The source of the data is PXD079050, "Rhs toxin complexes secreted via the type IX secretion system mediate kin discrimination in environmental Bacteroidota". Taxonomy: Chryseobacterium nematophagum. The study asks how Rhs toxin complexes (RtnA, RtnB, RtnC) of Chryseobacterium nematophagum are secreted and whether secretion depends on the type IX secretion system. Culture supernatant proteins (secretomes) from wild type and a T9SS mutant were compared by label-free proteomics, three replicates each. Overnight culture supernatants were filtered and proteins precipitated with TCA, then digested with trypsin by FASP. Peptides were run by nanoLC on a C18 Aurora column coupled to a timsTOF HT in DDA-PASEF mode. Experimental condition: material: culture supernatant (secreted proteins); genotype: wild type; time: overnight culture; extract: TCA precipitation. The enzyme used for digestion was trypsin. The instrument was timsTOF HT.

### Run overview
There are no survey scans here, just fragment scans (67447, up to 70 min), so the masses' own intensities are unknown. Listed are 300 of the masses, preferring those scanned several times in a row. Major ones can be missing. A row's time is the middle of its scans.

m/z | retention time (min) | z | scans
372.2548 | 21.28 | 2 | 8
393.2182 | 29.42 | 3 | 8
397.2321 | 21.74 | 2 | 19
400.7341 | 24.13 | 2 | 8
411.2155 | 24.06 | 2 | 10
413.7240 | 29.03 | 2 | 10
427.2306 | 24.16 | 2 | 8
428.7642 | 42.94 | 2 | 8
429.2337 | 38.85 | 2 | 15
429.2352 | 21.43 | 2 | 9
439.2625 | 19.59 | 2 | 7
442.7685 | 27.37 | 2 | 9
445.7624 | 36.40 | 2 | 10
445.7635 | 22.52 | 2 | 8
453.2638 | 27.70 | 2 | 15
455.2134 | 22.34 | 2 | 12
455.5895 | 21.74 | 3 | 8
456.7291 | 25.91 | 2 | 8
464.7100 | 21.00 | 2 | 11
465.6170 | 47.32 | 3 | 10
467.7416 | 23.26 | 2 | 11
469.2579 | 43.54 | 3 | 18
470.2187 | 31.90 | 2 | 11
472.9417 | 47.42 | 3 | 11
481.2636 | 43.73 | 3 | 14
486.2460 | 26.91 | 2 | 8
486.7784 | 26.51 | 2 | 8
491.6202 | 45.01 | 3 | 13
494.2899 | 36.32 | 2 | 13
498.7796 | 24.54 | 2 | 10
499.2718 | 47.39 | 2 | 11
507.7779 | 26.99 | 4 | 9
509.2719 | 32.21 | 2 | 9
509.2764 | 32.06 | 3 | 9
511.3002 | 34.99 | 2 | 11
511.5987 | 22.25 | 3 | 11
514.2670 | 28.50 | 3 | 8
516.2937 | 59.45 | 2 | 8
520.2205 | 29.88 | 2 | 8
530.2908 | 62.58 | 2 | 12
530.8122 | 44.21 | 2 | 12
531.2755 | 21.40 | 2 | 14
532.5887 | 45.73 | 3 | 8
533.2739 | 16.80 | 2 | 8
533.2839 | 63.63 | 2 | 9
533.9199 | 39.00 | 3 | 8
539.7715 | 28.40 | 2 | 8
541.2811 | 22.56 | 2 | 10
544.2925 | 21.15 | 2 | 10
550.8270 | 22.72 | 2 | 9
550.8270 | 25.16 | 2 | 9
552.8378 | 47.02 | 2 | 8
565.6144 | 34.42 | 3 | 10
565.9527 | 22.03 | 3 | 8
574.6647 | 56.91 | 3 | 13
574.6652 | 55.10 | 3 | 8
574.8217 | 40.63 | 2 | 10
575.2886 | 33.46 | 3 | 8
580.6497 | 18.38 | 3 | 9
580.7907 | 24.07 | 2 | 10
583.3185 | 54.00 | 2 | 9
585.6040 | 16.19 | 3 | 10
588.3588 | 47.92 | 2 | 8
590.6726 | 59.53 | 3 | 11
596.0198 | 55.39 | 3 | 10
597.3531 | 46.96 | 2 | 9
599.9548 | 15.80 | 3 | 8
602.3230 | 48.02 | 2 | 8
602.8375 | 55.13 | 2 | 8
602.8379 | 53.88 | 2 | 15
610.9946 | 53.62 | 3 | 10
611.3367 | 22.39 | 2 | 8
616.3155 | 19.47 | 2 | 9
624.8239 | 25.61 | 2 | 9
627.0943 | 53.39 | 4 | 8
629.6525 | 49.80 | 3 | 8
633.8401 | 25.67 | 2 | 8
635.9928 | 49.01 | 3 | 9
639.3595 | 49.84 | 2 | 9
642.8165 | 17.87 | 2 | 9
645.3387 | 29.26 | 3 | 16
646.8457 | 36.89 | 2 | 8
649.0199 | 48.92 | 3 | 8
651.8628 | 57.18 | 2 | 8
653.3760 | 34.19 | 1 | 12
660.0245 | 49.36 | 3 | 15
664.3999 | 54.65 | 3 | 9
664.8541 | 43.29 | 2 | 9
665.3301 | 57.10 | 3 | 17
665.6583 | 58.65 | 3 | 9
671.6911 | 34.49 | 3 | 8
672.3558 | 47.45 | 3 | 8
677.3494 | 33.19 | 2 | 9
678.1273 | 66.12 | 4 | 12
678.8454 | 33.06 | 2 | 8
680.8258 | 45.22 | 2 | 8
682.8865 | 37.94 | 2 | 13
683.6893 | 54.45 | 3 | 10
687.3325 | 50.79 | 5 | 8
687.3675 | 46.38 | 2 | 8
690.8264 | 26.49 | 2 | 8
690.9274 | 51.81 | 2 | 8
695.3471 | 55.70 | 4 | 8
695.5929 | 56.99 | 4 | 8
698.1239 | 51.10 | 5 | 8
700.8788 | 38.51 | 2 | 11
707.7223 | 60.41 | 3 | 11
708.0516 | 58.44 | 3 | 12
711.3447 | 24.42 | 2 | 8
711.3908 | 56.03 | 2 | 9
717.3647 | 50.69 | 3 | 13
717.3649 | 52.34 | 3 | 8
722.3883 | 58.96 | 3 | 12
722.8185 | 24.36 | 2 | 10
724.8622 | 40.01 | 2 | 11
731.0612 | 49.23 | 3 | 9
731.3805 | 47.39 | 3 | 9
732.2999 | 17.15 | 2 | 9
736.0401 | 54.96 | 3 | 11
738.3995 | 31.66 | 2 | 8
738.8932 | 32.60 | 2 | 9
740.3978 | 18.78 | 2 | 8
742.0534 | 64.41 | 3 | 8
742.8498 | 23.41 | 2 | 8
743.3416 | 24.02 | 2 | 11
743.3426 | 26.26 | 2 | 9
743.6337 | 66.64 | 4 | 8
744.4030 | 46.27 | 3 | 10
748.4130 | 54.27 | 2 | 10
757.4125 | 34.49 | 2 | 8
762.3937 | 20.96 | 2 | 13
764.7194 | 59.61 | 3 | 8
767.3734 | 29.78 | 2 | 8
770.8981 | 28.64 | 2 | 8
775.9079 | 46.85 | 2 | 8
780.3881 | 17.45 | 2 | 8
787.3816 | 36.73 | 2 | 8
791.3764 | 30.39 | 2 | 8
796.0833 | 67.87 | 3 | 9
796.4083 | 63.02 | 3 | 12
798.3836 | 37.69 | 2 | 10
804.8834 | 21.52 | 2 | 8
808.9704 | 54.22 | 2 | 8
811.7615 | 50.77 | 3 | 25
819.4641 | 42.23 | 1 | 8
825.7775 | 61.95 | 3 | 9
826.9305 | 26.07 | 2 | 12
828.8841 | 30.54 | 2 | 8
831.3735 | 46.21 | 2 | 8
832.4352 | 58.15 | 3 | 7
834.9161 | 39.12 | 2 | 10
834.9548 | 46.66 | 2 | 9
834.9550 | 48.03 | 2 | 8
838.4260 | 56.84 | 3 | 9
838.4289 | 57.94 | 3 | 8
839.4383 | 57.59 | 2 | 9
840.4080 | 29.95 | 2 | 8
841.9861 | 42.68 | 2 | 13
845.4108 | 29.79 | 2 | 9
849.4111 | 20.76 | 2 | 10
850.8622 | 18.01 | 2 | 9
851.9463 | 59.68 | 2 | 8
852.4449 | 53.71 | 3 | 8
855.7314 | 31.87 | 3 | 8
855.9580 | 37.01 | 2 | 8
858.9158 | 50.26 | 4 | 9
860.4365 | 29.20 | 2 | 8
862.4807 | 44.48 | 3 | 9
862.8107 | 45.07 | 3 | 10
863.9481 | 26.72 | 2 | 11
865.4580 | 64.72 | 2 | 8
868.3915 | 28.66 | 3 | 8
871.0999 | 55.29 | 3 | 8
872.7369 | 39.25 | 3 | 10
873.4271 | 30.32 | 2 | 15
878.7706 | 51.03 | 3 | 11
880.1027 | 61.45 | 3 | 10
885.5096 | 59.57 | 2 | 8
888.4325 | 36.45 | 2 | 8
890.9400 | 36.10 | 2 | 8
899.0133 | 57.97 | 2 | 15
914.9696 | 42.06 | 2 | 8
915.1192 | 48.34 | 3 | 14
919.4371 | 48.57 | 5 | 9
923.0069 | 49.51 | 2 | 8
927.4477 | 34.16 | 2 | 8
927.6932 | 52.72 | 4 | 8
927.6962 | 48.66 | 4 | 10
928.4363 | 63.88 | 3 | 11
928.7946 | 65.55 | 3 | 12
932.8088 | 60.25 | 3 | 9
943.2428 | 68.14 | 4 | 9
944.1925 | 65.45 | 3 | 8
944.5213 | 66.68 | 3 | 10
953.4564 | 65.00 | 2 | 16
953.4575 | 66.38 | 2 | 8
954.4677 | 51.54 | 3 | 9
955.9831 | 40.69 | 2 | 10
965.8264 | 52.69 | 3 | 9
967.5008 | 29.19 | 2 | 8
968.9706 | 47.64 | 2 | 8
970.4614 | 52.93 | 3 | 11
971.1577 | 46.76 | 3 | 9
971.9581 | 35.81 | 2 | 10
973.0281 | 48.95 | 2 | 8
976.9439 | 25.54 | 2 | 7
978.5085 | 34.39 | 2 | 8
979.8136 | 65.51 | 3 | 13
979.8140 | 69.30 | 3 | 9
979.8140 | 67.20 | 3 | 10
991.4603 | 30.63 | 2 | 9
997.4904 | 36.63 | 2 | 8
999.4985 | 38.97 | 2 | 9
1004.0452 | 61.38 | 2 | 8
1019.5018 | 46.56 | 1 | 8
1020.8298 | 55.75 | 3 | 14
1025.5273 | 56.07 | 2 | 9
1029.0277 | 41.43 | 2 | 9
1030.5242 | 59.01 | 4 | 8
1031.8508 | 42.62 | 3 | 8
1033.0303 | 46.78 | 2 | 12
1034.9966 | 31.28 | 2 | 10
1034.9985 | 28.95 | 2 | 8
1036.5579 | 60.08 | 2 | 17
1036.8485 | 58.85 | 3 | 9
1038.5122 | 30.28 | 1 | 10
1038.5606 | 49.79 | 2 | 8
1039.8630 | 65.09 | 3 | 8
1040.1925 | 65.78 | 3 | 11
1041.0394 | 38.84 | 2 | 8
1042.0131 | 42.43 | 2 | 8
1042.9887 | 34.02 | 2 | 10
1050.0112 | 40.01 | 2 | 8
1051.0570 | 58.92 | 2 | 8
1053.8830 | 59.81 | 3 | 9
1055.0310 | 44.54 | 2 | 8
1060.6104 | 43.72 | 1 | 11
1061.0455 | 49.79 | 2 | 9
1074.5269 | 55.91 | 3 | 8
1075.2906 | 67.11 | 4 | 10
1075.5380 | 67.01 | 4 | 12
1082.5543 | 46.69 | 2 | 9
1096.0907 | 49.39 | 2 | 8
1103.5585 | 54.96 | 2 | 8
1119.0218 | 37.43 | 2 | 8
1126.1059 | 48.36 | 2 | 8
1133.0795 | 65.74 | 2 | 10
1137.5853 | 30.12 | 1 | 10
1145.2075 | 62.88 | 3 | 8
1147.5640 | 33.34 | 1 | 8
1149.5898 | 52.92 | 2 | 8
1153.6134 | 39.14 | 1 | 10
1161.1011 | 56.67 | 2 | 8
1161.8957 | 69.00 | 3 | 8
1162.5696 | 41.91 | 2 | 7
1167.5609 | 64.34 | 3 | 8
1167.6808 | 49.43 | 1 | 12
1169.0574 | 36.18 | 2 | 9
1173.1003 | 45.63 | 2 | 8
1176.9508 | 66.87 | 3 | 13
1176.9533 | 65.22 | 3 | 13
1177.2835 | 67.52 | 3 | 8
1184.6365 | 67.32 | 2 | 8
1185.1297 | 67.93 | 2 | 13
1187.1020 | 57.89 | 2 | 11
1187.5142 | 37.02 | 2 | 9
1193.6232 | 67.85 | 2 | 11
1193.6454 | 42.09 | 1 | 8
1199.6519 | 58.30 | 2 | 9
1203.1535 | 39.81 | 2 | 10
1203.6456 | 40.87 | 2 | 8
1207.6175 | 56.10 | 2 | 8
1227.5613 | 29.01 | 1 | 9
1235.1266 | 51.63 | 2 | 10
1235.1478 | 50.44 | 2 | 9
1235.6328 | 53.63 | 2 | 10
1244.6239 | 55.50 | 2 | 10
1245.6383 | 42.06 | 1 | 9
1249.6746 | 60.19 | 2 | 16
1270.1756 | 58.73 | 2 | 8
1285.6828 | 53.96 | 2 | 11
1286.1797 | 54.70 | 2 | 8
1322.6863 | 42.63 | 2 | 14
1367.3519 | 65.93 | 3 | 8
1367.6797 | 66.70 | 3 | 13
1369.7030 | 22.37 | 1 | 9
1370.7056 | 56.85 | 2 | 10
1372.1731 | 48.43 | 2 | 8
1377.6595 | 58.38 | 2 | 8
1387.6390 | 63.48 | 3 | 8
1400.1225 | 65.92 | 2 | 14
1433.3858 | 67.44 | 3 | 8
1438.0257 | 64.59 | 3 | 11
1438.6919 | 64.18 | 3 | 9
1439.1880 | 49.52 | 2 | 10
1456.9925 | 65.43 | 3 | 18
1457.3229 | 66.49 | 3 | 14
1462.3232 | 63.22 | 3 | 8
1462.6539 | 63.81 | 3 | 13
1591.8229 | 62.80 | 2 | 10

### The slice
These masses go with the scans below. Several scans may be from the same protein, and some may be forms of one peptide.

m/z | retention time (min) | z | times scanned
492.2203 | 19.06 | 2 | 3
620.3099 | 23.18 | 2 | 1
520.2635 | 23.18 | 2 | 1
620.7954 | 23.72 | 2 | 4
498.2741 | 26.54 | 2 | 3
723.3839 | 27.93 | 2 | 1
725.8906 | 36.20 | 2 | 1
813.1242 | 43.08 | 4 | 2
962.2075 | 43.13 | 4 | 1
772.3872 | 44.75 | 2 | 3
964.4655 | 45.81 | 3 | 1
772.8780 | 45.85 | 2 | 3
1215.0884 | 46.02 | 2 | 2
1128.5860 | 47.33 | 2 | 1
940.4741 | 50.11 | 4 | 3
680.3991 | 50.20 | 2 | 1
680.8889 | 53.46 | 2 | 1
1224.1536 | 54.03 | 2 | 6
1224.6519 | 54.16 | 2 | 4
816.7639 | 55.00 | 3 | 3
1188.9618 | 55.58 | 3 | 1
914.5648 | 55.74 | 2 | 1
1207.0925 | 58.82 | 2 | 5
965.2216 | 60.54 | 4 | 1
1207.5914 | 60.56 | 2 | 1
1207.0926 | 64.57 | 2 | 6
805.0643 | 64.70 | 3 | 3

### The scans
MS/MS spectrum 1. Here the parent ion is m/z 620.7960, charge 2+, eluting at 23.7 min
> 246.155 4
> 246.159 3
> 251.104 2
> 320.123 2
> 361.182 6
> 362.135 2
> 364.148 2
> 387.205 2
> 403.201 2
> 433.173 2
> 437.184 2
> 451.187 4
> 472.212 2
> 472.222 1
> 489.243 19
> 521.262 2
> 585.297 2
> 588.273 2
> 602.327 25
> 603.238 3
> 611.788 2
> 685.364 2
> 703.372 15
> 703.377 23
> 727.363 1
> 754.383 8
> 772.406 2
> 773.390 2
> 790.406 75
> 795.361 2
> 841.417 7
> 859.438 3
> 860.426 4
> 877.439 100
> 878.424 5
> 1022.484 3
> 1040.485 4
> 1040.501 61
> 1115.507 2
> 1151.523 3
Best hit: AEYSSTLQN(+0.98)AR, strong
Peak assignments:
246.155  y2 +AR
361.182  y3 +N(+0.98)
489.243  y4 +Q
602.327  y5 +L
703.372  y6 +T
790.406  y7 +S
877.439  y8 +S
1040.501  y9 +Y
364.148  b3 +AEY
451.187  b4 +S
472.212  y4-17
585.297  y5-17
685.364  y6-18
772.406  y7-18
773.390  y7-17
859.438  y8-18
1022.484  y9-18
1151.523  y10-18
433.173  b4-18
611.788  p-18^2+
251.104  internal YS

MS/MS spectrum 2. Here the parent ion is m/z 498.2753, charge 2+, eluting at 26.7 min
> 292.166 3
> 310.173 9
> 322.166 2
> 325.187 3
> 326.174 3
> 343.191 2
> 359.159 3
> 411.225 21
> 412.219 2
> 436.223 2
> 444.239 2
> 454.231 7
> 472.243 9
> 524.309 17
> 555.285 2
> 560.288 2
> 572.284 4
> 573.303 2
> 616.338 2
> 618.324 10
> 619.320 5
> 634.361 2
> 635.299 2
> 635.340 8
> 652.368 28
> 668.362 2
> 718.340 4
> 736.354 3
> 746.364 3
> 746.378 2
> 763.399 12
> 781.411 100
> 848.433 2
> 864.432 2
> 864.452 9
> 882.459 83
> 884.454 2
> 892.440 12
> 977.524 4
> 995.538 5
Best hit: LTEQITYK, very strong
Peak assignments:
411.225  y3 +TYK
524.309  y4 +I
652.368  y5 +Q
781.411  y6 +E
882.459  y7 +T
472.243  b4
292.166  y2-18
634.361  y5-18
635.340  y5-17
763.399  y6-18
864.452  y7-18
326.174  b3-18
454.231  b4-18
668.362  b6-18
995.538  p
359.159  internal TEQ

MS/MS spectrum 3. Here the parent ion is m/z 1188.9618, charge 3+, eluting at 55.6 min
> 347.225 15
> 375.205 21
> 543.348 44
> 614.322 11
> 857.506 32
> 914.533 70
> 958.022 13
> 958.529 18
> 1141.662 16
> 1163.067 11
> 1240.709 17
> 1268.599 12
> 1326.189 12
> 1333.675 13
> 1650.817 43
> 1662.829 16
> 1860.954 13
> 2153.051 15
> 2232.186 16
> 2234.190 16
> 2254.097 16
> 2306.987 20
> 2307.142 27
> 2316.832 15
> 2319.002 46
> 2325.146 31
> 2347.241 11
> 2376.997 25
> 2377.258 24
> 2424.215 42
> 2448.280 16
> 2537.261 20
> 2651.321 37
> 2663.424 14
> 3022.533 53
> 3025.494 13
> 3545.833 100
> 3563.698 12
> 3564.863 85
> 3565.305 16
Best hit: NFIVTGAEASKTNPGYPIEYTAVNIGSNLPVTVK, strong
Peak assignments:
347.225  y3 +TVK
543.348  y5 +PV
857.506  y8 +SNL
914.533  y9 +G
1141.662  y11 +NI
1240.709  y12 +V
958.022  y18^2+
2232.186  y21 +PGY
375.205  b3 +NFI
1333.675  b13
1650.817  b16 +PGY
1860.954  b18 +PI
2153.051  b20 +EY
2254.097  b21 +T
2325.146  b22 +A
1163.067  b22^2+
2424.215  b23 +V
2651.321  b25 +NI
1326.189  b25^2+
3022.533  b29
614.322  b6-18
2307.142  b22-18
3564.863  p
958.529  y18^2+ isotope

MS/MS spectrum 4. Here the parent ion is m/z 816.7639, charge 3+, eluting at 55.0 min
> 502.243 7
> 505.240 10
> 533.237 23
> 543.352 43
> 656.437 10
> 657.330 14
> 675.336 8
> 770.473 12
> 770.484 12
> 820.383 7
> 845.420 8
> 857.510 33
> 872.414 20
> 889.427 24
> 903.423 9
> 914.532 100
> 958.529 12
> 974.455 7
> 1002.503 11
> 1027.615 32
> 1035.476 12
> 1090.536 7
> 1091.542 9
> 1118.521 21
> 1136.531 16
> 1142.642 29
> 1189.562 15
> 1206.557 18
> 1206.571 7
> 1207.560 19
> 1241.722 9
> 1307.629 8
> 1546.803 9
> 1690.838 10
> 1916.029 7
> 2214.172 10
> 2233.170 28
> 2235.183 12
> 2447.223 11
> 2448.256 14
Relative to scan 3, this peptide measures about 1116.59 Da lighter. Recurring here: that scan's y5, y8 and y9.
Best hit: TNPGYPIEYTAVN(+0.98)IGSNLPVTVK, very strong
Peak assignments:
543.352  y5
656.437  y6 +L
770.473  y7 +N
857.510  y8 +S
914.532  y9 +G
1027.615  y10 +I
1142.642  y11 +N(+0.98)
1241.722  y12 +V
1916.029  y18
958.529  y18^2+
2233.170  y21 +PGY
533.237  b5
872.414  b8 +PIE
1035.476  b9 +Y
1136.531  b10 +T
1207.560  b11 +A
1118.521  b10-18
1189.562  b11-18
505.240  a5
2448.256  p
675.336  internal PIEYTA

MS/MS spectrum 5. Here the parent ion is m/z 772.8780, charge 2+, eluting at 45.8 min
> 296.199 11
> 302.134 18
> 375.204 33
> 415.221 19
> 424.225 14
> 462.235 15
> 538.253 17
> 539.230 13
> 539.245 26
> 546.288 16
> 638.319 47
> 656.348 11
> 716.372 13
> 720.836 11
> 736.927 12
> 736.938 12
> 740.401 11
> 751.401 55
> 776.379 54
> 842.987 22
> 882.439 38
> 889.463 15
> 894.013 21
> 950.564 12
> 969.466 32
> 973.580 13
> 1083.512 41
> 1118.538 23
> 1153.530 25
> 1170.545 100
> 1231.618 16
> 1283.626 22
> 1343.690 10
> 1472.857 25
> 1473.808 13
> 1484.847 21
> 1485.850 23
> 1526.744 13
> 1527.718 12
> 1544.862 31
Best hit: NFLSNSMLVN(+0.98)NYK, strong; alternatively NFLSNSMLVNN(+0.98)YK, very weak
Peak assignments, taking the likeliest candidate:
424.225  y3 +NYK
539.245  y4 +N(+0.98)
638.319  y5 +V
751.401  y6 +L
882.439  y7 +M
969.466  y8 +S
1083.512  y9 +N
1170.545  y10 +S
1283.626  y11 +L
375.204  b3 +NFL
462.235  b4 +S
1153.530  y10-17

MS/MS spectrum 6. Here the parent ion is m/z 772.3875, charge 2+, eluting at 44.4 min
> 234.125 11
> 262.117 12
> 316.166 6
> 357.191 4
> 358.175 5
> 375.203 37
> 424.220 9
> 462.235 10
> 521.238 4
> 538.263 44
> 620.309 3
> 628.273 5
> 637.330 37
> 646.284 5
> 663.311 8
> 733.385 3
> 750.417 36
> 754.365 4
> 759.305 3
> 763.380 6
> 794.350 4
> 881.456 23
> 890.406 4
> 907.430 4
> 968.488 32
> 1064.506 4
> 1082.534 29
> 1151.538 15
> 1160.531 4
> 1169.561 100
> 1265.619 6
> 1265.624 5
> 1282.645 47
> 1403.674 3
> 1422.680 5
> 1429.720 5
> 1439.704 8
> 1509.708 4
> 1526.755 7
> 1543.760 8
Relative to scan 5, this peptide measures about 0.98 Da lighter. The peaks in common include that scan's b3, b4 and y3. Shifted by that mass: that scan's y4 to 538.263, y5 to 637.330, y6 to 750.417, y7 to 881.456, y8 to 968.488.
Best hit: NFLSNSMLVNNYK, very strong
Peak assignments:
424.220  y3 +NYK
538.263  y4 +N
637.330  y5 +V
750.417  y6 +L
881.456  y7 +M
968.488  y8 +S
1082.534  y9 +N
1169.561  y10 +S
1282.645  y11 +L
1429.720  y12 +F
262.117  b2 +NF
375.203  b3 +L
462.235  b4 +S
663.311  b6 +NS
794.350  b7 +M
907.430  b8 +L
521.238  y4-17
620.309  y5-17
733.385  y6-17
1265.619  y11-17
357.191  b3-18
358.175  b3-17
646.284  b6-17
890.406  b8-17
234.125  a2
763.380  p-18^2+
1543.760  p

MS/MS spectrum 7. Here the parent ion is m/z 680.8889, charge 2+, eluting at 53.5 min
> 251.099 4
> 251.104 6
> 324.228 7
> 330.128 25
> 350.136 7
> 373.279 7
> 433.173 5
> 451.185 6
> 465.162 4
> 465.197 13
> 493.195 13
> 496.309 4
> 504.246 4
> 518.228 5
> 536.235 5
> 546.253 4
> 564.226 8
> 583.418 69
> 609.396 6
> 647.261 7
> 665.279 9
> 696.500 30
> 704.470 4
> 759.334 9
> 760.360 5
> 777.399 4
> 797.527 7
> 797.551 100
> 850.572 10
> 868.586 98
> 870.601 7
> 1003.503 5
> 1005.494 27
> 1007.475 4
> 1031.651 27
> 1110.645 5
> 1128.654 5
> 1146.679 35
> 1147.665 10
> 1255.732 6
Best hit: N(+0.98)VDYATLPIIIK, very strong
Peak assignments:
373.279  y3 +IIK
583.418  y5 +PI
696.500  y6 +L
797.551  y7 +T
868.586  y8 +A
1031.651  y9 +Y
1146.679  y10 +D
330.128  b3 +N(+0.98)VD
493.195  b4 +Y
564.226  b5 +A
665.279  b6 +T
850.572  y8-18
647.261  b6-18
760.360  b7-18
465.197  a4
536.235  a5
324.228  internal LPI
350.136  internal DYA
451.185  internal DYAT

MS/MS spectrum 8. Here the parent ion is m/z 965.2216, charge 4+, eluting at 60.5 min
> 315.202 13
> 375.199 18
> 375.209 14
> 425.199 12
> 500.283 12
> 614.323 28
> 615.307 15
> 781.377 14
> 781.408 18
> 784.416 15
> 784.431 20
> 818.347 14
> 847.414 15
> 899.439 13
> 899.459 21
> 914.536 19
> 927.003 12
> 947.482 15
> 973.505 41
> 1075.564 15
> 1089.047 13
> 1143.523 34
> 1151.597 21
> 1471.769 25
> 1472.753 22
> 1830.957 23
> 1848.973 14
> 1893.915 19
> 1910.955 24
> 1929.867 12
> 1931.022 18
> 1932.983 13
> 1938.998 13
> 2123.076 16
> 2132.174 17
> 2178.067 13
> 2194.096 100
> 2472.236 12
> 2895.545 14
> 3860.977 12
Best hit: NFLSNSMLVNNYKDLALANAYNMIDEDGINGGAPAK, strong
Peak assignments:
315.202  y3 +PAK
500.283  y6 +GGA
614.323  y7 +N
784.431  y9 +GI
899.459  y10 +D
1143.523  y12 +DE
375.199  b3 +NFL
2123.076  b19
2194.096  b20 +A
1089.047  b20-17^2+

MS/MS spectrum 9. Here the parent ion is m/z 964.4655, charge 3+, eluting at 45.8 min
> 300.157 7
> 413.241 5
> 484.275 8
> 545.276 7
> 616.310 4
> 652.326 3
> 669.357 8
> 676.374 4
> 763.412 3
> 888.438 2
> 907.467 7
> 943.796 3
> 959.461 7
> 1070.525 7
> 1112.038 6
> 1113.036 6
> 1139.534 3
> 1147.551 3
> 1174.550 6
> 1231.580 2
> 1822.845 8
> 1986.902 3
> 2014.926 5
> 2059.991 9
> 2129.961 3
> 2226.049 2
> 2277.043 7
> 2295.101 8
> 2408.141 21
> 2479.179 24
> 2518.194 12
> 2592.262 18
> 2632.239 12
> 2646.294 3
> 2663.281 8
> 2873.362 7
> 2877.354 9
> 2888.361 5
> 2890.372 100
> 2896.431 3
Best hit: DLALANAYNM(+15.99)IDEDGINGGAPAKLEATK, strong
Peak assignments:
2059.991  y20
1112.038  y21^2+ +Y
1147.551  y22^2+ +A
2408.141  y23 +N
2479.179  y24 +A
2592.262  y25 +L
2663.281  y26 +A
888.438  y26^3+
300.157  b3 +DLA
413.241  b4 +L
484.275  b5 +A
669.357  b7 +NA
2277.043  y22-17
1231.580  y24-17^2+
2646.294  y26-17
652.326  b7-17
Probably co-isolated: M(+15.99)LNGLAYVSYHTNDNLYGSSPYGALR [z=3] - b5 545.276, b6 616.310, y6 676.374, y7 763.412, y9 907.467, y10 1070.525, b16 1822.845, y18 2014.926, b19 2129.961, y23 2518.194, y24 2632.239

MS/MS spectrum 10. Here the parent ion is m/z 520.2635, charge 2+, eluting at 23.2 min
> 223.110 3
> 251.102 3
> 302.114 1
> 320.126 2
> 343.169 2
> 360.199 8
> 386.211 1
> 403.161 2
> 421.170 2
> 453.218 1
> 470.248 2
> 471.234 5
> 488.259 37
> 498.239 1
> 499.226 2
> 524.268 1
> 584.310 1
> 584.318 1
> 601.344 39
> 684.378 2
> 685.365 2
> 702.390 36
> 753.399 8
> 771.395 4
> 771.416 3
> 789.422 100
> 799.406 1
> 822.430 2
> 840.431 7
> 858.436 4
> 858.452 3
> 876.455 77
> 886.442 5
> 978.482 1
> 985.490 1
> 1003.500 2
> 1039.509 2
Best hit: YSSTLQNAR, very strong
Peak assignments:
360.199  y3 +NAR
488.259  y4 +Q
601.344  y5 +L
702.390  y6 +T
789.422  y7 +S
876.455  y8 +S
251.102  b2 +YS
343.169  y3-17
470.248  y4-18
471.234  y4-17
584.318  y5-17
684.378  y6-18
685.365  y6-17
771.416  y7-18
386.211  y7-18^2+
858.436  y8-18
320.126  b3-18
421.170  b4-18
223.110  a2

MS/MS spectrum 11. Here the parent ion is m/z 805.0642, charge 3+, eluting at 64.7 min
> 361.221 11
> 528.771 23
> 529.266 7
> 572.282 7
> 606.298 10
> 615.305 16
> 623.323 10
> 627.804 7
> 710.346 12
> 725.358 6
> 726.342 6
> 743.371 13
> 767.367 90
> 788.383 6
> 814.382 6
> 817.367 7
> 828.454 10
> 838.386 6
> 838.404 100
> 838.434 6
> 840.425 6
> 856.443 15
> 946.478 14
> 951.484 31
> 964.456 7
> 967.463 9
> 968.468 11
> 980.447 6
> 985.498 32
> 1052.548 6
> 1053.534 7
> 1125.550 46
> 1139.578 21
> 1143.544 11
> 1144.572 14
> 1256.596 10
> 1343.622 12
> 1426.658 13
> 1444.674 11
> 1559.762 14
Best hit: QLGGSATAGLEASMSTLAGSFDSVR, very strong
Peak assignments:
361.221  y3 +SVR
623.323  y5 +FD
710.346  y6 +S
767.367  y7 +G
838.404  y8 +A
951.484  y9 +L
1052.548  y10 +T
1139.578  y11 +S
615.305  b7
743.371  b9 +AG
856.443  b10 +L
985.498  b11 +E
1143.544  b13 +AS
606.298  y5-17
725.358  b9-18
726.342  b9-17
838.434  b10-18
968.468  b11-17
1125.550  b13-18
1256.596  b14-18
1343.622  b15-18
1444.674  b16-18
828.454  a10

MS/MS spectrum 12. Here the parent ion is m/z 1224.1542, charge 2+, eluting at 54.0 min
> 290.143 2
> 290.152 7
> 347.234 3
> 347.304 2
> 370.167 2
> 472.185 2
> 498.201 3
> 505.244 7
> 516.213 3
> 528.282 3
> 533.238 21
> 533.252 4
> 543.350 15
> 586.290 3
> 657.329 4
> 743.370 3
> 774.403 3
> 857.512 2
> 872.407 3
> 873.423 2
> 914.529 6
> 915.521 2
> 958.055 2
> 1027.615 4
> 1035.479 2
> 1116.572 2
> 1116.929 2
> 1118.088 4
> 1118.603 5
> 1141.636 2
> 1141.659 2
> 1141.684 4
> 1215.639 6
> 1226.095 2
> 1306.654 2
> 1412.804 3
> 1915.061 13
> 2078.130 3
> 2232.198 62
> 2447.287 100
Against scan 4, the neutral mass is about 0.98 Da lighter. Recurring here: that scan's b5, b8, b9, y5, y8, y9 and y10. Moved by the same mass: that scan's y11 to 1141.659, y18 to 1915.061, y21 to 2232.198.
Best hit: TNPGYPIEYTAVNIGSNLPVTVK, very strong
Peak assignments:
347.234  y3 +TVK
543.350  y5 +PV
857.512  y8 +SNL
914.529  y9 +G
1027.615  y10 +I
1141.659  y11 +N
1412.804  y14 +TAV
1915.061  y18
2078.130  y19 +Y
2232.198  y21 +PG
370.167  b4
533.238  b5 +Y
743.370  b7 +PI
872.407  b8 +E
1035.479  b9 +Y
1306.654  b12 +TAV
516.213  b5-17
505.244  a5
1215.639  p-17^2+
2447.287  p
528.282  internal PGYPI
657.329  internal PGYPIE

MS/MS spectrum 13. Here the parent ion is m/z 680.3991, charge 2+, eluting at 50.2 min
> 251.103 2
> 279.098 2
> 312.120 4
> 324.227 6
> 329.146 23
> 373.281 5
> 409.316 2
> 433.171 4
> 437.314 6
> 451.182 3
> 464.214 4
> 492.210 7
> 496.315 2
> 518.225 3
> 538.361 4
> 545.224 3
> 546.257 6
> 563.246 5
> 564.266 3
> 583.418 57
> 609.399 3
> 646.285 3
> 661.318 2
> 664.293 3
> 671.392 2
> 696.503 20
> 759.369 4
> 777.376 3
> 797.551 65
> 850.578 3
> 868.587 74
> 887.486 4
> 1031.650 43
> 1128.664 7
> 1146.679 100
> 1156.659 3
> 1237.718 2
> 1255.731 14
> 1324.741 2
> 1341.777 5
Relative to scan 7, the neutral mass is about 0.98 Da lighter. Recurring here: scan 7's y3, y5, y6, y7, y8, y9 and y10. Moved by the same mass: scan 7's b3 to 329.146, b4 to 492.210, b5 to 563.246, b6 to 664.293.
Best hit: NVDYATLPIIIK, very strong
Peak assignments:
373.281  y3 +IIK
583.418  y5 +PI
696.503  y6 +L
797.551  y7 +T
868.587  y8 +A
1031.650  y9 +Y
1146.679  y10 +D
329.146  b3 +NVD
492.210  b4 +Y
563.246  b5 +A
664.293  b6 +T
777.376  b7 +L
850.578  y8-18
1128.664  y10-18
312.120  b3-17
646.285  b6-18
759.369  b7-18
464.214  a4
671.392  p-18^2+
251.103  internal DY-28
279.098  internal DY
324.227  internal LPI
437.314  internal LPII
451.182  internal DYAT

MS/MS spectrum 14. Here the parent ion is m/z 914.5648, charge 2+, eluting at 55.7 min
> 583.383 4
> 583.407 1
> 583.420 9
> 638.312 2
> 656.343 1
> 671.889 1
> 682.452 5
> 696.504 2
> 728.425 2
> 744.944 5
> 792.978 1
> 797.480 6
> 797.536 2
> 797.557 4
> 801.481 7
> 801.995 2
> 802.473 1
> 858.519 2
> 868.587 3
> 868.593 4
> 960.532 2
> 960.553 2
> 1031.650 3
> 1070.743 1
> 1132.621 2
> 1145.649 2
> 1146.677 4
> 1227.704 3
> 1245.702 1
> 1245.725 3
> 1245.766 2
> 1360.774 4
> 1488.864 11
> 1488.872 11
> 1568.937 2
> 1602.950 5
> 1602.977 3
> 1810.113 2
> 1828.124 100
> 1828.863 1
Compared with scan 7, this peptide measures about 467.35 Da heavier. The peaks in common include scan 7's y5, y6, y7, y8, y9 and y10. Shifted by that mass: that scan's b3 to 797.480 (b7 here), b4 to 960.532 (b8 here), b6 to 1132.621 (b10 here).
Best hit: LILKN(+0.98)VDYATLPIIIK, very strong
Peak assignments:
583.420  y5
696.504  y6 +L
797.557  y7 +T
868.587  y8 +A
1031.650  y9 +Y
1146.677  y10 +D
1245.725  y11 +V
1360.774  y12 +N(+0.98)
1488.864  y13 +K
744.944  y13^2+
801.481  y14^2+ +L
583.383  b5
682.452  b6 +V
797.480  b7 +D
960.532  b8 +Y
1132.621  b10 +AT
1245.702  b11 +L
671.889  b12^2+ +P
728.425  b13^2+ +I
1568.937  b14 +I
792.978  y14-17^2+
1227.704  b11-18
1828.124  p

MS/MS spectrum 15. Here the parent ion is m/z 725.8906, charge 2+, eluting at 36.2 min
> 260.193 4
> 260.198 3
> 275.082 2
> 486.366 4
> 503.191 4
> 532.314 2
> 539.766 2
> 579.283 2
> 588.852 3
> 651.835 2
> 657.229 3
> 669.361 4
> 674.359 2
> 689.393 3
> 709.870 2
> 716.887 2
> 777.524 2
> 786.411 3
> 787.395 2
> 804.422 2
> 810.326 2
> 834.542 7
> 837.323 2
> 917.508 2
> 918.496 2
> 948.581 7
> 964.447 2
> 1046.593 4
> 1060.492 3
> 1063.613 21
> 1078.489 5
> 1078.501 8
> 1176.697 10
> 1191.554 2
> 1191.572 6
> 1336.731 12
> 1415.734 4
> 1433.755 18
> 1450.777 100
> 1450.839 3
Best hit: NC(+57.02)IDNGYKLILK, very strong
Peak assignments:
260.198  y2 +LK
486.366  y4 +LI
777.524  y6 +YK
834.542  y7 +G
948.581  y8 +N
1063.613  y9 +D
532.314  y9^2+
1176.697  y10 +I
588.852  y10^2+
1336.731  y11 +C(+57.02)
275.082  b2 +NC(+57.02)
503.191  b4 +ID
837.323  b7 +NGY
1078.501  b9 +KL
1191.572  b10 +I
1046.593  y9-17
657.229  b6-17
1060.492  b9-18
716.887  p-18^2+
1450.777  p

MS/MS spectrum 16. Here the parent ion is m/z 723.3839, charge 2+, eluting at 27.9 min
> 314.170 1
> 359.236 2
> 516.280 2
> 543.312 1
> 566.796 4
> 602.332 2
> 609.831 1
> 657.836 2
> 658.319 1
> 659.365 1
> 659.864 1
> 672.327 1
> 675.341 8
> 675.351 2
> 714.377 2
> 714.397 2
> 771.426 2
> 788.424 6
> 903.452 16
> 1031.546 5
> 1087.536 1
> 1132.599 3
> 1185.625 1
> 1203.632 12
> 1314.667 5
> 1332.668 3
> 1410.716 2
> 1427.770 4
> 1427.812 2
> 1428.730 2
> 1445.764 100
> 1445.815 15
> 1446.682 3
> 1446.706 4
Best hit: LEATKDISNN(+0.98)ALR, strong; alternatively LEATKDISN(+0.98)NALR, very weak
Peak assignments, taking the likeliest candidate:
359.236  y3 +ALR
675.341  y6 +SNN(+0.98)
788.424  y7 +I
903.452  y8 +D
1031.546  y9 +K
516.280  y9^2+
1132.599  y10 +T
566.796  y10^2+
1203.632  y11 +A
1332.668  y12 +E
314.170  b3 +LEA
543.312  b5 +TK
771.426  b7 +DI
1087.536  b10 +SNN(+0.98)
658.319  y6-17
1185.625  y11-18
1314.667  y12-18
657.836  y12-18^2+
714.377  p-18^2+
1445.764  p

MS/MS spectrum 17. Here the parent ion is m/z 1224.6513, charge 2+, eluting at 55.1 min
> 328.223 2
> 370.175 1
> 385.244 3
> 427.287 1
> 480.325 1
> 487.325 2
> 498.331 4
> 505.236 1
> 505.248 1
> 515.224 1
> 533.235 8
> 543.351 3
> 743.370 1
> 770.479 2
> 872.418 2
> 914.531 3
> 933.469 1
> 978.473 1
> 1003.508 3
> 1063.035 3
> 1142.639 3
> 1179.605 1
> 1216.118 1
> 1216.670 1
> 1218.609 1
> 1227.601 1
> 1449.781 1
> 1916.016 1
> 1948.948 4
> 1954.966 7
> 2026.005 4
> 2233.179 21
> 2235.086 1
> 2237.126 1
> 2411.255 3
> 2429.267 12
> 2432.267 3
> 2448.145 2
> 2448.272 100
The same neutral mass as scan 4, in a different charge state and at about the same time. Recurring here: that scan's b5, b8, y5, y7, y9, y11, y18 and y21.
Best hit: TNPGYPIEYTAVN(+0.98)IGSNLPVTVK, strong
Peak assignments:
543.351  y5
770.479  y7 +NL
914.531  y9 +GS
1142.639  y11 +N(+0.98)I
1916.016  y18
2233.179  y21 +PGY
370.175  b4
533.235  b5 +Y
743.370  b7 +PI
872.418  b8 +E
515.224  b5-18
1216.118  p-17^2+
2448.272  p

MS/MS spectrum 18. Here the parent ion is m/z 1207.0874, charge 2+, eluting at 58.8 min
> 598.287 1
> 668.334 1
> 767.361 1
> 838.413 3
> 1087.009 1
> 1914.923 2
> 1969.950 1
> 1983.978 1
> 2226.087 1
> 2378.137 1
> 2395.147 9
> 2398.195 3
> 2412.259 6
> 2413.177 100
Best hit: QLGGSATAGLEASMSTLAGSFDSVR, weak
Peak assignments:
767.361  y7
838.413  y8 +A
598.287  b7-17
668.334  b8-18
2413.177  p

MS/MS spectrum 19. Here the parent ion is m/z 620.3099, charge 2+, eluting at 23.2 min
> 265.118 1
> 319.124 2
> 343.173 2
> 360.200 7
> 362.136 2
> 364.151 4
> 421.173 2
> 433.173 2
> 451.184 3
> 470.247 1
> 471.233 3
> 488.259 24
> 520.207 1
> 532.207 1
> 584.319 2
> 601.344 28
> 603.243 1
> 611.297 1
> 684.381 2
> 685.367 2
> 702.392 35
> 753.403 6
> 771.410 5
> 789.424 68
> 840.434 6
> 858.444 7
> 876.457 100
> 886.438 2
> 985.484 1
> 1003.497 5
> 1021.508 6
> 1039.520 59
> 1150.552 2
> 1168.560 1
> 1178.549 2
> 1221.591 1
Relative to scan 1, the neutral mass is about 0.97 Da lighter. The peaks in common include scan 1's b3 and b4. Shifted by that mass: that scan's y4 to 488.259, y5 to 601.344, y6 to 702.392, y7 to 789.424, y8 to 876.457.
Best hit: AEYSSTLQNAR, strong
Peak assignments:
360.200  y3 +NAR
488.259  y4 +Q
601.344  y5 +L
702.392  y6 +T
789.424  y7 +S
876.457  y8 +S
1039.520  y9 +Y
1168.560  y10 +E
364.151  b3 +AEY
451.184  b4 +S
343.173  y3-17
470.247  y4-18
471.233  y4-17
584.319  y5-17
684.381  y6-18
685.367  y6-17
771.410  y7-18
858.444  y8-18
1021.508  y9-18
1150.552  y10-18
433.173  b4-18
520.207  b5-18
611.297  p-18^2+

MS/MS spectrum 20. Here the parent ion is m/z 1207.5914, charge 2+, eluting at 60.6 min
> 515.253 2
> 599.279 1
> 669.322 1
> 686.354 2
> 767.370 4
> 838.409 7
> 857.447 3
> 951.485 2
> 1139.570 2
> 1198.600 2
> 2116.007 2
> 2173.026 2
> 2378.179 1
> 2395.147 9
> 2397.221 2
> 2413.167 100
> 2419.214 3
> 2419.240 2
Best hit: QLGGSATAGLEASMSTLAGSFDSVR picked at isotope +1, weak
Peak assignments:
767.370  y7
838.409  y8 +A
951.485  y9 +L
1139.570  y11 +ST
686.354  b8
669.322  b8-17
2413.167  p

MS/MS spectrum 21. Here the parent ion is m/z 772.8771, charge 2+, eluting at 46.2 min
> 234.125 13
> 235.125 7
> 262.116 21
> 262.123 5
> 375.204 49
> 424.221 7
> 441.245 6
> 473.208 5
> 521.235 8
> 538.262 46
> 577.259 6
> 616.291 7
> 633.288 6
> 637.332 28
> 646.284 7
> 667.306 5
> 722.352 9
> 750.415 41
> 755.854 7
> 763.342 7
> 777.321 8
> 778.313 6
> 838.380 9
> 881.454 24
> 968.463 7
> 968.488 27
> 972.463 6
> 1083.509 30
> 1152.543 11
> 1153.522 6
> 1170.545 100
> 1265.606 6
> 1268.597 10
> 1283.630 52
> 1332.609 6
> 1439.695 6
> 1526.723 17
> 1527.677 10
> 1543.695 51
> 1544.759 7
Same precursor as scan 5 and at about the same time. A modification may sit on another residue here, which would move the fragments between the two sites. The peaks in common include that scan's b3, y3, y9, y10 and y11.
Best hit: NFLSN(+0.98)SMLVNNYK, very strong
Peak assignments:
424.221  y3 +NYK
538.262  y4 +N
637.332  y5 +V
750.415  y6 +L
881.454  y7 +M
968.488  y8 +S
1083.509  y9 +N(+0.98)
1170.545  y10 +S
1283.630  y11 +L
262.116  b2 +NF
375.204  b3 +L
577.259  b5 +SN(+0.98)
521.235  y4-17
1152.543  y10-18
1153.522  y10-17
1265.606  y11-18
646.284  b6-18
777.321  b7-18
778.313  b7-17
234.125  a2
441.245  internal LVNN

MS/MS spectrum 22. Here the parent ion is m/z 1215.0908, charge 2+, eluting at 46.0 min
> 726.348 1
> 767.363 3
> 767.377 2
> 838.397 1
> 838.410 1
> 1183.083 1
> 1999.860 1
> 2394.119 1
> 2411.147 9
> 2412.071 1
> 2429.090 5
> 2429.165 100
Best hit: QLGGSATAGLEASM(+15.99)STLAGSFDSVR, weak
Peak assignments:
767.363  y7
838.410  y8 +A
726.348  b9-17
1183.083  p-64^2+
2429.165  p

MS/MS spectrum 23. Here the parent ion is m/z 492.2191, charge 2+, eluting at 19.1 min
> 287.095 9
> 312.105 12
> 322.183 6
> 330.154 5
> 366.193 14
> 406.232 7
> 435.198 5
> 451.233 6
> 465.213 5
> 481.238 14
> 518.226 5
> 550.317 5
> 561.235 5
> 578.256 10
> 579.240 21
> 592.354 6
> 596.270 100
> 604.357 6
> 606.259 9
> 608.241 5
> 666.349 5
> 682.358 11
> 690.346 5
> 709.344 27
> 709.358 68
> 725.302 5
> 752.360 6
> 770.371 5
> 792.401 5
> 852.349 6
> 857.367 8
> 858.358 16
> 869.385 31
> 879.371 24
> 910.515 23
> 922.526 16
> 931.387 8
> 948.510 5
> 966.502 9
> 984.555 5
Relative to scan 15, this peptide measures about 467.34 Da lighter. Moved by the same mass: that scan's y8 to 481.238 (y4 here), y9 to 596.270 (y5 here), y10 to 709.358 (y6 here), y11 to 869.385 (y7 here).
Best hit: NC(+57.02)IDNGYK, very strong
Peak assignments:
481.238  y4
596.270  y5 +D
709.358  y6 +I
869.385  y7 +C(+57.02)
435.198  y7^2+
578.256  y5-18
579.240  y5-17
852.349  y7-17

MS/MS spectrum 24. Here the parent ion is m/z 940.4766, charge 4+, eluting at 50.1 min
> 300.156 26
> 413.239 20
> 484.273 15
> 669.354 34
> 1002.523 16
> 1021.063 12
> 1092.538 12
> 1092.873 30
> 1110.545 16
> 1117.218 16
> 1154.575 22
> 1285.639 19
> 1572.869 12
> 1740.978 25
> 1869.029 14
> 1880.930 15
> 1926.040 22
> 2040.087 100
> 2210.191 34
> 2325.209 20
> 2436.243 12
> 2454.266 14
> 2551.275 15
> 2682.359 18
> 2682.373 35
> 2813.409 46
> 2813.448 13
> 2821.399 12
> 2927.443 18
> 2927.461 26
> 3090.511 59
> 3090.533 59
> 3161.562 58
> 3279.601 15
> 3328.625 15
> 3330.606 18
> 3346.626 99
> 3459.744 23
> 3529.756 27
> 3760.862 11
Compared with scan 9, the neutral mass is about 867.50 Da heavier. Shared peaks include scan 9's b3, b4, b5 and b7. Moved by the same mass: scan 9's y20 to 2927.461 (y28 here), y24 to 3346.626 (y32 here), y25 to 3459.744 (y33 here).
Best hit: DLALANAYNMIDEDGINGGAPAKLEATKDISNNALR, strong
Peak assignments:
1572.869  y14
1740.978  y16 +PA
1869.029  y18 +GA
1926.040  y19 +G
2040.087  y20 +N
2210.191  y22 +GI
2325.209  y23 +D
2454.266  y24 +E
2682.373  y26 +ID
2813.409  y27 +M
2927.461  y28 +N
3090.511  y29 +Y
3161.562  y30 +A
1092.538  y31^3+ +N
3346.626  y32 +A
3459.744  y33 +L
300.156  b3 +DLA
413.239  b4 +L
484.273  b5 +A
669.354  b7 +NA
2436.243  y24-18
2551.275  y25-18
3328.625  y32-18
1092.873  y31^3+ isotope

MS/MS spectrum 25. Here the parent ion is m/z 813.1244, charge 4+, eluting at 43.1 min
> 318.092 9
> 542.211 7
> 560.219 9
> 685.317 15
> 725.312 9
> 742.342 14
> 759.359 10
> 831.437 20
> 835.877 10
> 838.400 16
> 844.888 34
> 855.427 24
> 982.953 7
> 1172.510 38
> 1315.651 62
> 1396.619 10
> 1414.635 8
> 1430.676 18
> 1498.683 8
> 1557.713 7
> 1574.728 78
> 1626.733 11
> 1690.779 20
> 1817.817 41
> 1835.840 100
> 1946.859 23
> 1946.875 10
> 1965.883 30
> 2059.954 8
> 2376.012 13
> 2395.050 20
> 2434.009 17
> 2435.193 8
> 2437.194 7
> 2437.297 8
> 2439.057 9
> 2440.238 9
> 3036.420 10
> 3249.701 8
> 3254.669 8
Best hit: IDLNNDGISDDLEFNGSDPSYHPSISYHK, strong
Peak assignments:
831.437  y7
1315.651  y11
1430.676  y12 +D
759.359  y13^2+ +S
1574.728  y14 +G
844.888  y15^2+ +N
1835.840  y16 +F
982.953  y17^2+ +E
2395.050  y21
685.317  b6
742.342  b7 +G
855.427  b8 +I
1172.510  b11 +SDD
1414.635  b13 +LE
1557.713  y14-17
835.877  y15-18^2+
1817.817  y16-18
1946.859  y17-18
2059.954  y18-18
725.312  b7-17
838.400  b8-17
1396.619  b13-18
318.092  internal SDD

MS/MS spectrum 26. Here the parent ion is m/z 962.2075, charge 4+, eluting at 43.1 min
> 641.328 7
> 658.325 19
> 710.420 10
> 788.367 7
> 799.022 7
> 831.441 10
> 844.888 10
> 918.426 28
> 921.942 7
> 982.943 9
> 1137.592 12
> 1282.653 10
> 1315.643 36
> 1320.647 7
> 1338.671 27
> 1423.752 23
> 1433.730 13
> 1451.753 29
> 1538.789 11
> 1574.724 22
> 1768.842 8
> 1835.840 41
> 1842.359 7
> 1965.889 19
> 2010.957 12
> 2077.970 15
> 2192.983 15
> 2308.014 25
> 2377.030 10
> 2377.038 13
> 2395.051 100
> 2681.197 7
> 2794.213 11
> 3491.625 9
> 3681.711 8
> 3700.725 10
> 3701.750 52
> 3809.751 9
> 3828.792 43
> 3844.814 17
Relative to scan 25, this peptide measures about 596.33 Da heavier. The peaks in common include that scan's y7, y11, y14, y15^2+, y16, y17^2+ and y21. Shifted by that mass: scan 25's b7 to 1338.671 (b13 here), b8 to 1451.753 (b14 here), b11 to 1768.842 (b17 here), b13 to 2010.957 (b19 here).
Best hit: GSPINKIDLNNDGISDDLEFNGSDPSYHPSISYHK, strong
Peak assignments:
831.441  y7
1315.643  y11
658.325  y11^2+
1574.724  y14 +GSD
844.888  y15^2+ +N
1835.840  y16 +F
918.426  y16^2+
982.943  y17^2+ +E
2077.970  y18 +L
2192.983  y19 +D
2308.014  y20 +D
2395.051  y21 +S
799.022  y21^3+
2794.213  y25
3491.625  y31
3701.750  y33 +PI
710.420  b7
641.328  b12^2+
1338.671  b13 +G
1451.753  b14 +I
1538.789  b15 +S
1768.842  b17 +DD
2010.957  b19 +LE
2377.038  y21-18
1842.359  y33-18^2+
1320.647  b13-18
1433.730  b14-18
3681.711  b34-18
1423.752  a14

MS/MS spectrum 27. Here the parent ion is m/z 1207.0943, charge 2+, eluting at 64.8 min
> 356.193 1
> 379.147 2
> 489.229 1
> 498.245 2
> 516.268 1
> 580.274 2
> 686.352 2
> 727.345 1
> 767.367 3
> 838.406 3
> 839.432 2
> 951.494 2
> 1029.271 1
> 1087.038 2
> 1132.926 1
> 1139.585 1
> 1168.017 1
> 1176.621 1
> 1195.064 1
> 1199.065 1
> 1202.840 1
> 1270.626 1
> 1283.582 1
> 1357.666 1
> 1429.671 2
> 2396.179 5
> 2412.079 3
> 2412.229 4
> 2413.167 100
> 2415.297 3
Same neutral mass as scan 11, at another charge and at about the same time. Shared peaks include that scan's y7, y8, y9 and y11.
Best hit: QLGGSATAGLEASMSTLAGSFDSVR, strong
Peak assignments:
767.367  y7
838.406  y8 +A
951.494  y9 +L
1139.585  y11 +ST
1270.626  y12 +M
1357.666  y13 +S
356.193  b4
686.352  b8
839.432  b10-17
2413.167  p

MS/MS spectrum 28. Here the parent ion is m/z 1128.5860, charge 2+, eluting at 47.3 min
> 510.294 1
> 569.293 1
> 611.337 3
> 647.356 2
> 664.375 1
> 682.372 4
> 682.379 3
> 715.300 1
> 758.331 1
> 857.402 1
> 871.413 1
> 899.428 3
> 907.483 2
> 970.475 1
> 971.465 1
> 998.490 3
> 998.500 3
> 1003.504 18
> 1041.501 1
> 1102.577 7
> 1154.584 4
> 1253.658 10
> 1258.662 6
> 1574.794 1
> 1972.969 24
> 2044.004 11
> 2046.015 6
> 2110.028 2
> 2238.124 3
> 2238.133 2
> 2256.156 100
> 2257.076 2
Best hit: no reliable match

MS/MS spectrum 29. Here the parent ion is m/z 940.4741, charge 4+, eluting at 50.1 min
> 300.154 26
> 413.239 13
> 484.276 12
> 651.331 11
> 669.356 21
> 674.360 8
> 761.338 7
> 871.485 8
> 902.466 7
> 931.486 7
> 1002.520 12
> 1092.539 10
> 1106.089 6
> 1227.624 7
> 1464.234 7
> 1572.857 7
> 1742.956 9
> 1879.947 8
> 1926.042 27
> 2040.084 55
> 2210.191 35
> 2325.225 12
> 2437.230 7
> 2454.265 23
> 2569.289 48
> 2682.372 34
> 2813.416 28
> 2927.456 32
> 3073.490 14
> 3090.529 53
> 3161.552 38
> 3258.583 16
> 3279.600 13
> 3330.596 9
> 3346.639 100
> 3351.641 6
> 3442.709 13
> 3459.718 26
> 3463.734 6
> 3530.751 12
The same precursor as scan 24 and at about the same time. The peaks in common include that scan's y26, y27, y28, y29, y30, y31^3+, y32 and y33.
Best hit: DLALANAYNMIDEDGINGGAPAKLEATKDISNNALR, very strong
Peak assignments:
674.360  y6
902.466  y8 +DI
1572.857  y14
1926.042  y19
2040.084  y20 +N
2210.191  y22 +GI
2325.225  y23 +D
2454.265  y24 +E
1227.624  y24^2+
2569.289  y25 +D
2682.372  y26 +I
2813.416  y27 +M
2927.456  y28 +N
1464.234  y28^2+
3090.529  y29 +Y
3161.552  y30 +A
1092.539  y31^3+ +N
3346.639  y32 +A
3459.718  y33 +L
3530.751  y34 +A
300.154  b3 +DLA
413.239  b4 +L
484.276  b5 +A
669.356  b7 +NA
2437.230  y24-17
3073.490  y29-17
3258.583  y31-17
3442.709  y33-17
1879.947  p^2+

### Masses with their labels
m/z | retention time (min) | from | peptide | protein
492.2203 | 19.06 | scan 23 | NC(+57.02)IDNGYK | Streptolysin O (A0A3M7LGB3)
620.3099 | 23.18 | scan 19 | AEYSSTLQNAR | Streptolysin O (A0A3M7LGB3)
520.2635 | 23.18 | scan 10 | YSSTLQNAR | Streptolysin O (A0A3M7LGB3)
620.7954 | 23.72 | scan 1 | AEYSSTLQN(+0.98)AR | Streptolysin O (A0A3M7LGB3)
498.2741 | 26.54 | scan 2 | LTEQITYK | Streptolysin O (A0A3M7LGB3)
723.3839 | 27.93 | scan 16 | LEATKDISNN(+0.98)ALR (site uncertain) | Streptolysin O (A0A3M7LGB3)
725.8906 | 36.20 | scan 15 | NC(+57.02)IDNGYKLILK | Streptolysin O (A0A3M7LGB3)
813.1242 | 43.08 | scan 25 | IDLNNDGISDDLEFNGSDPSYHPSISYHK | Streptolysin O (A0A3M7LGB3)
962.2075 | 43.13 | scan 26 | GSPINKIDLNNDGISDDLEFNGSDPSYHPSISYHK | Streptolysin O (A0A3M7LGB3)
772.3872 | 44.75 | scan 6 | NFLSNSMLVNNYK | Streptolysin O (A0A3M7LGB3)
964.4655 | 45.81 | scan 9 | DLALANAYNM(+15.99)IDEDGINGGAPAKLEATK | Streptolysin O (A0A3M7LGB3)
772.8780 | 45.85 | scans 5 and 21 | NFLSN(+0.98)SMLVNNYK | Streptolysin O (A0A3M7LGB3)
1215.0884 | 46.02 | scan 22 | QLGGSATAGLEASM(+15.99)STLAGSFDSVR (uncertain) | Streptolysin O (A0A3M7LGB3), if the peptide is right
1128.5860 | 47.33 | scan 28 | unknown | -
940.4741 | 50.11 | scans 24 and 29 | DLALANAYNMIDEDGINGGAPAKLEATKDISNNALR | Streptolysin O (A0A3M7LGB3)
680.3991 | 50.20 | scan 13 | NVDYATLPIIIK | Streptolysin O (A0A3M7LGB3)
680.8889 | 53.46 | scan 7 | N(+0.98)VDYATLPIIIK | Streptolysin O (A0A3M7LGB3)
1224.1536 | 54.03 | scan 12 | TNPGYPIEYTAVNIGSNLPVTVK | Streptolysin O (A0A3M7LGB3)
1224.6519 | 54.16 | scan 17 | TNPGYPIEYTAVN(+0.98)IGSNLPVTVK | Streptolysin O (A0A3M7LGB3)
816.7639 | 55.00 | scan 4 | TNPGYPIEYTAVN(+0.98)IGSNLPVTVK | Streptolysin O (A0A3M7LGB3)
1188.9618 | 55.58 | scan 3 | NFIVTGAEASKTNPGYPIEYTAVNIGSNLPVTVK | Streptolysin O (A0A3M7LGB3)
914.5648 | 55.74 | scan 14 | LILKN(+0.98)VDYATLPIIIK | Streptolysin O (A0A3M7LGB3)
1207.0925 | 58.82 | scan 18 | QLGGSATAGLEASMSTLAGSFDSVR (uncertain) | Streptolysin O (A0A3M7LGB3), if the peptide is right
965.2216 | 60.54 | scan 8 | NFLSNSMLVNNYKDLALANAYNMIDEDGINGGAPAK | Streptolysin O (A0A3M7LGB3)
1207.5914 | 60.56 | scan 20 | QLGGSATAGLEASMSTLAGSFDSVR picked at isotope +1 (only a guess) | Streptolysin O (A0A3M7LGB3), if the peptide is right
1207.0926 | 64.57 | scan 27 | QLGGSATAGLEASMSTLAGSFDSVR | Streptolysin O (A0A3M7LGB3)
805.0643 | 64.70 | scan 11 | QLGGSATAGLEASMSTLAGSFDSVR | Streptolysin O (A0A3M7LGB3)

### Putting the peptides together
- Scans 1, 2, 3, 4, 5, 6, 7, 8, 9, 10, 11, 12, 13, 14, 15, 16, 17, 19, 21, 23, 24, 25, 26, 27 and 29: 17 peptides of Streptolysin O (D1632_04105, A0A3M7LGB3). These scans cover residues 304-314, 319-409 and 442-525 of its 531 residues. Scans 18, 20 and 22 may belong here too.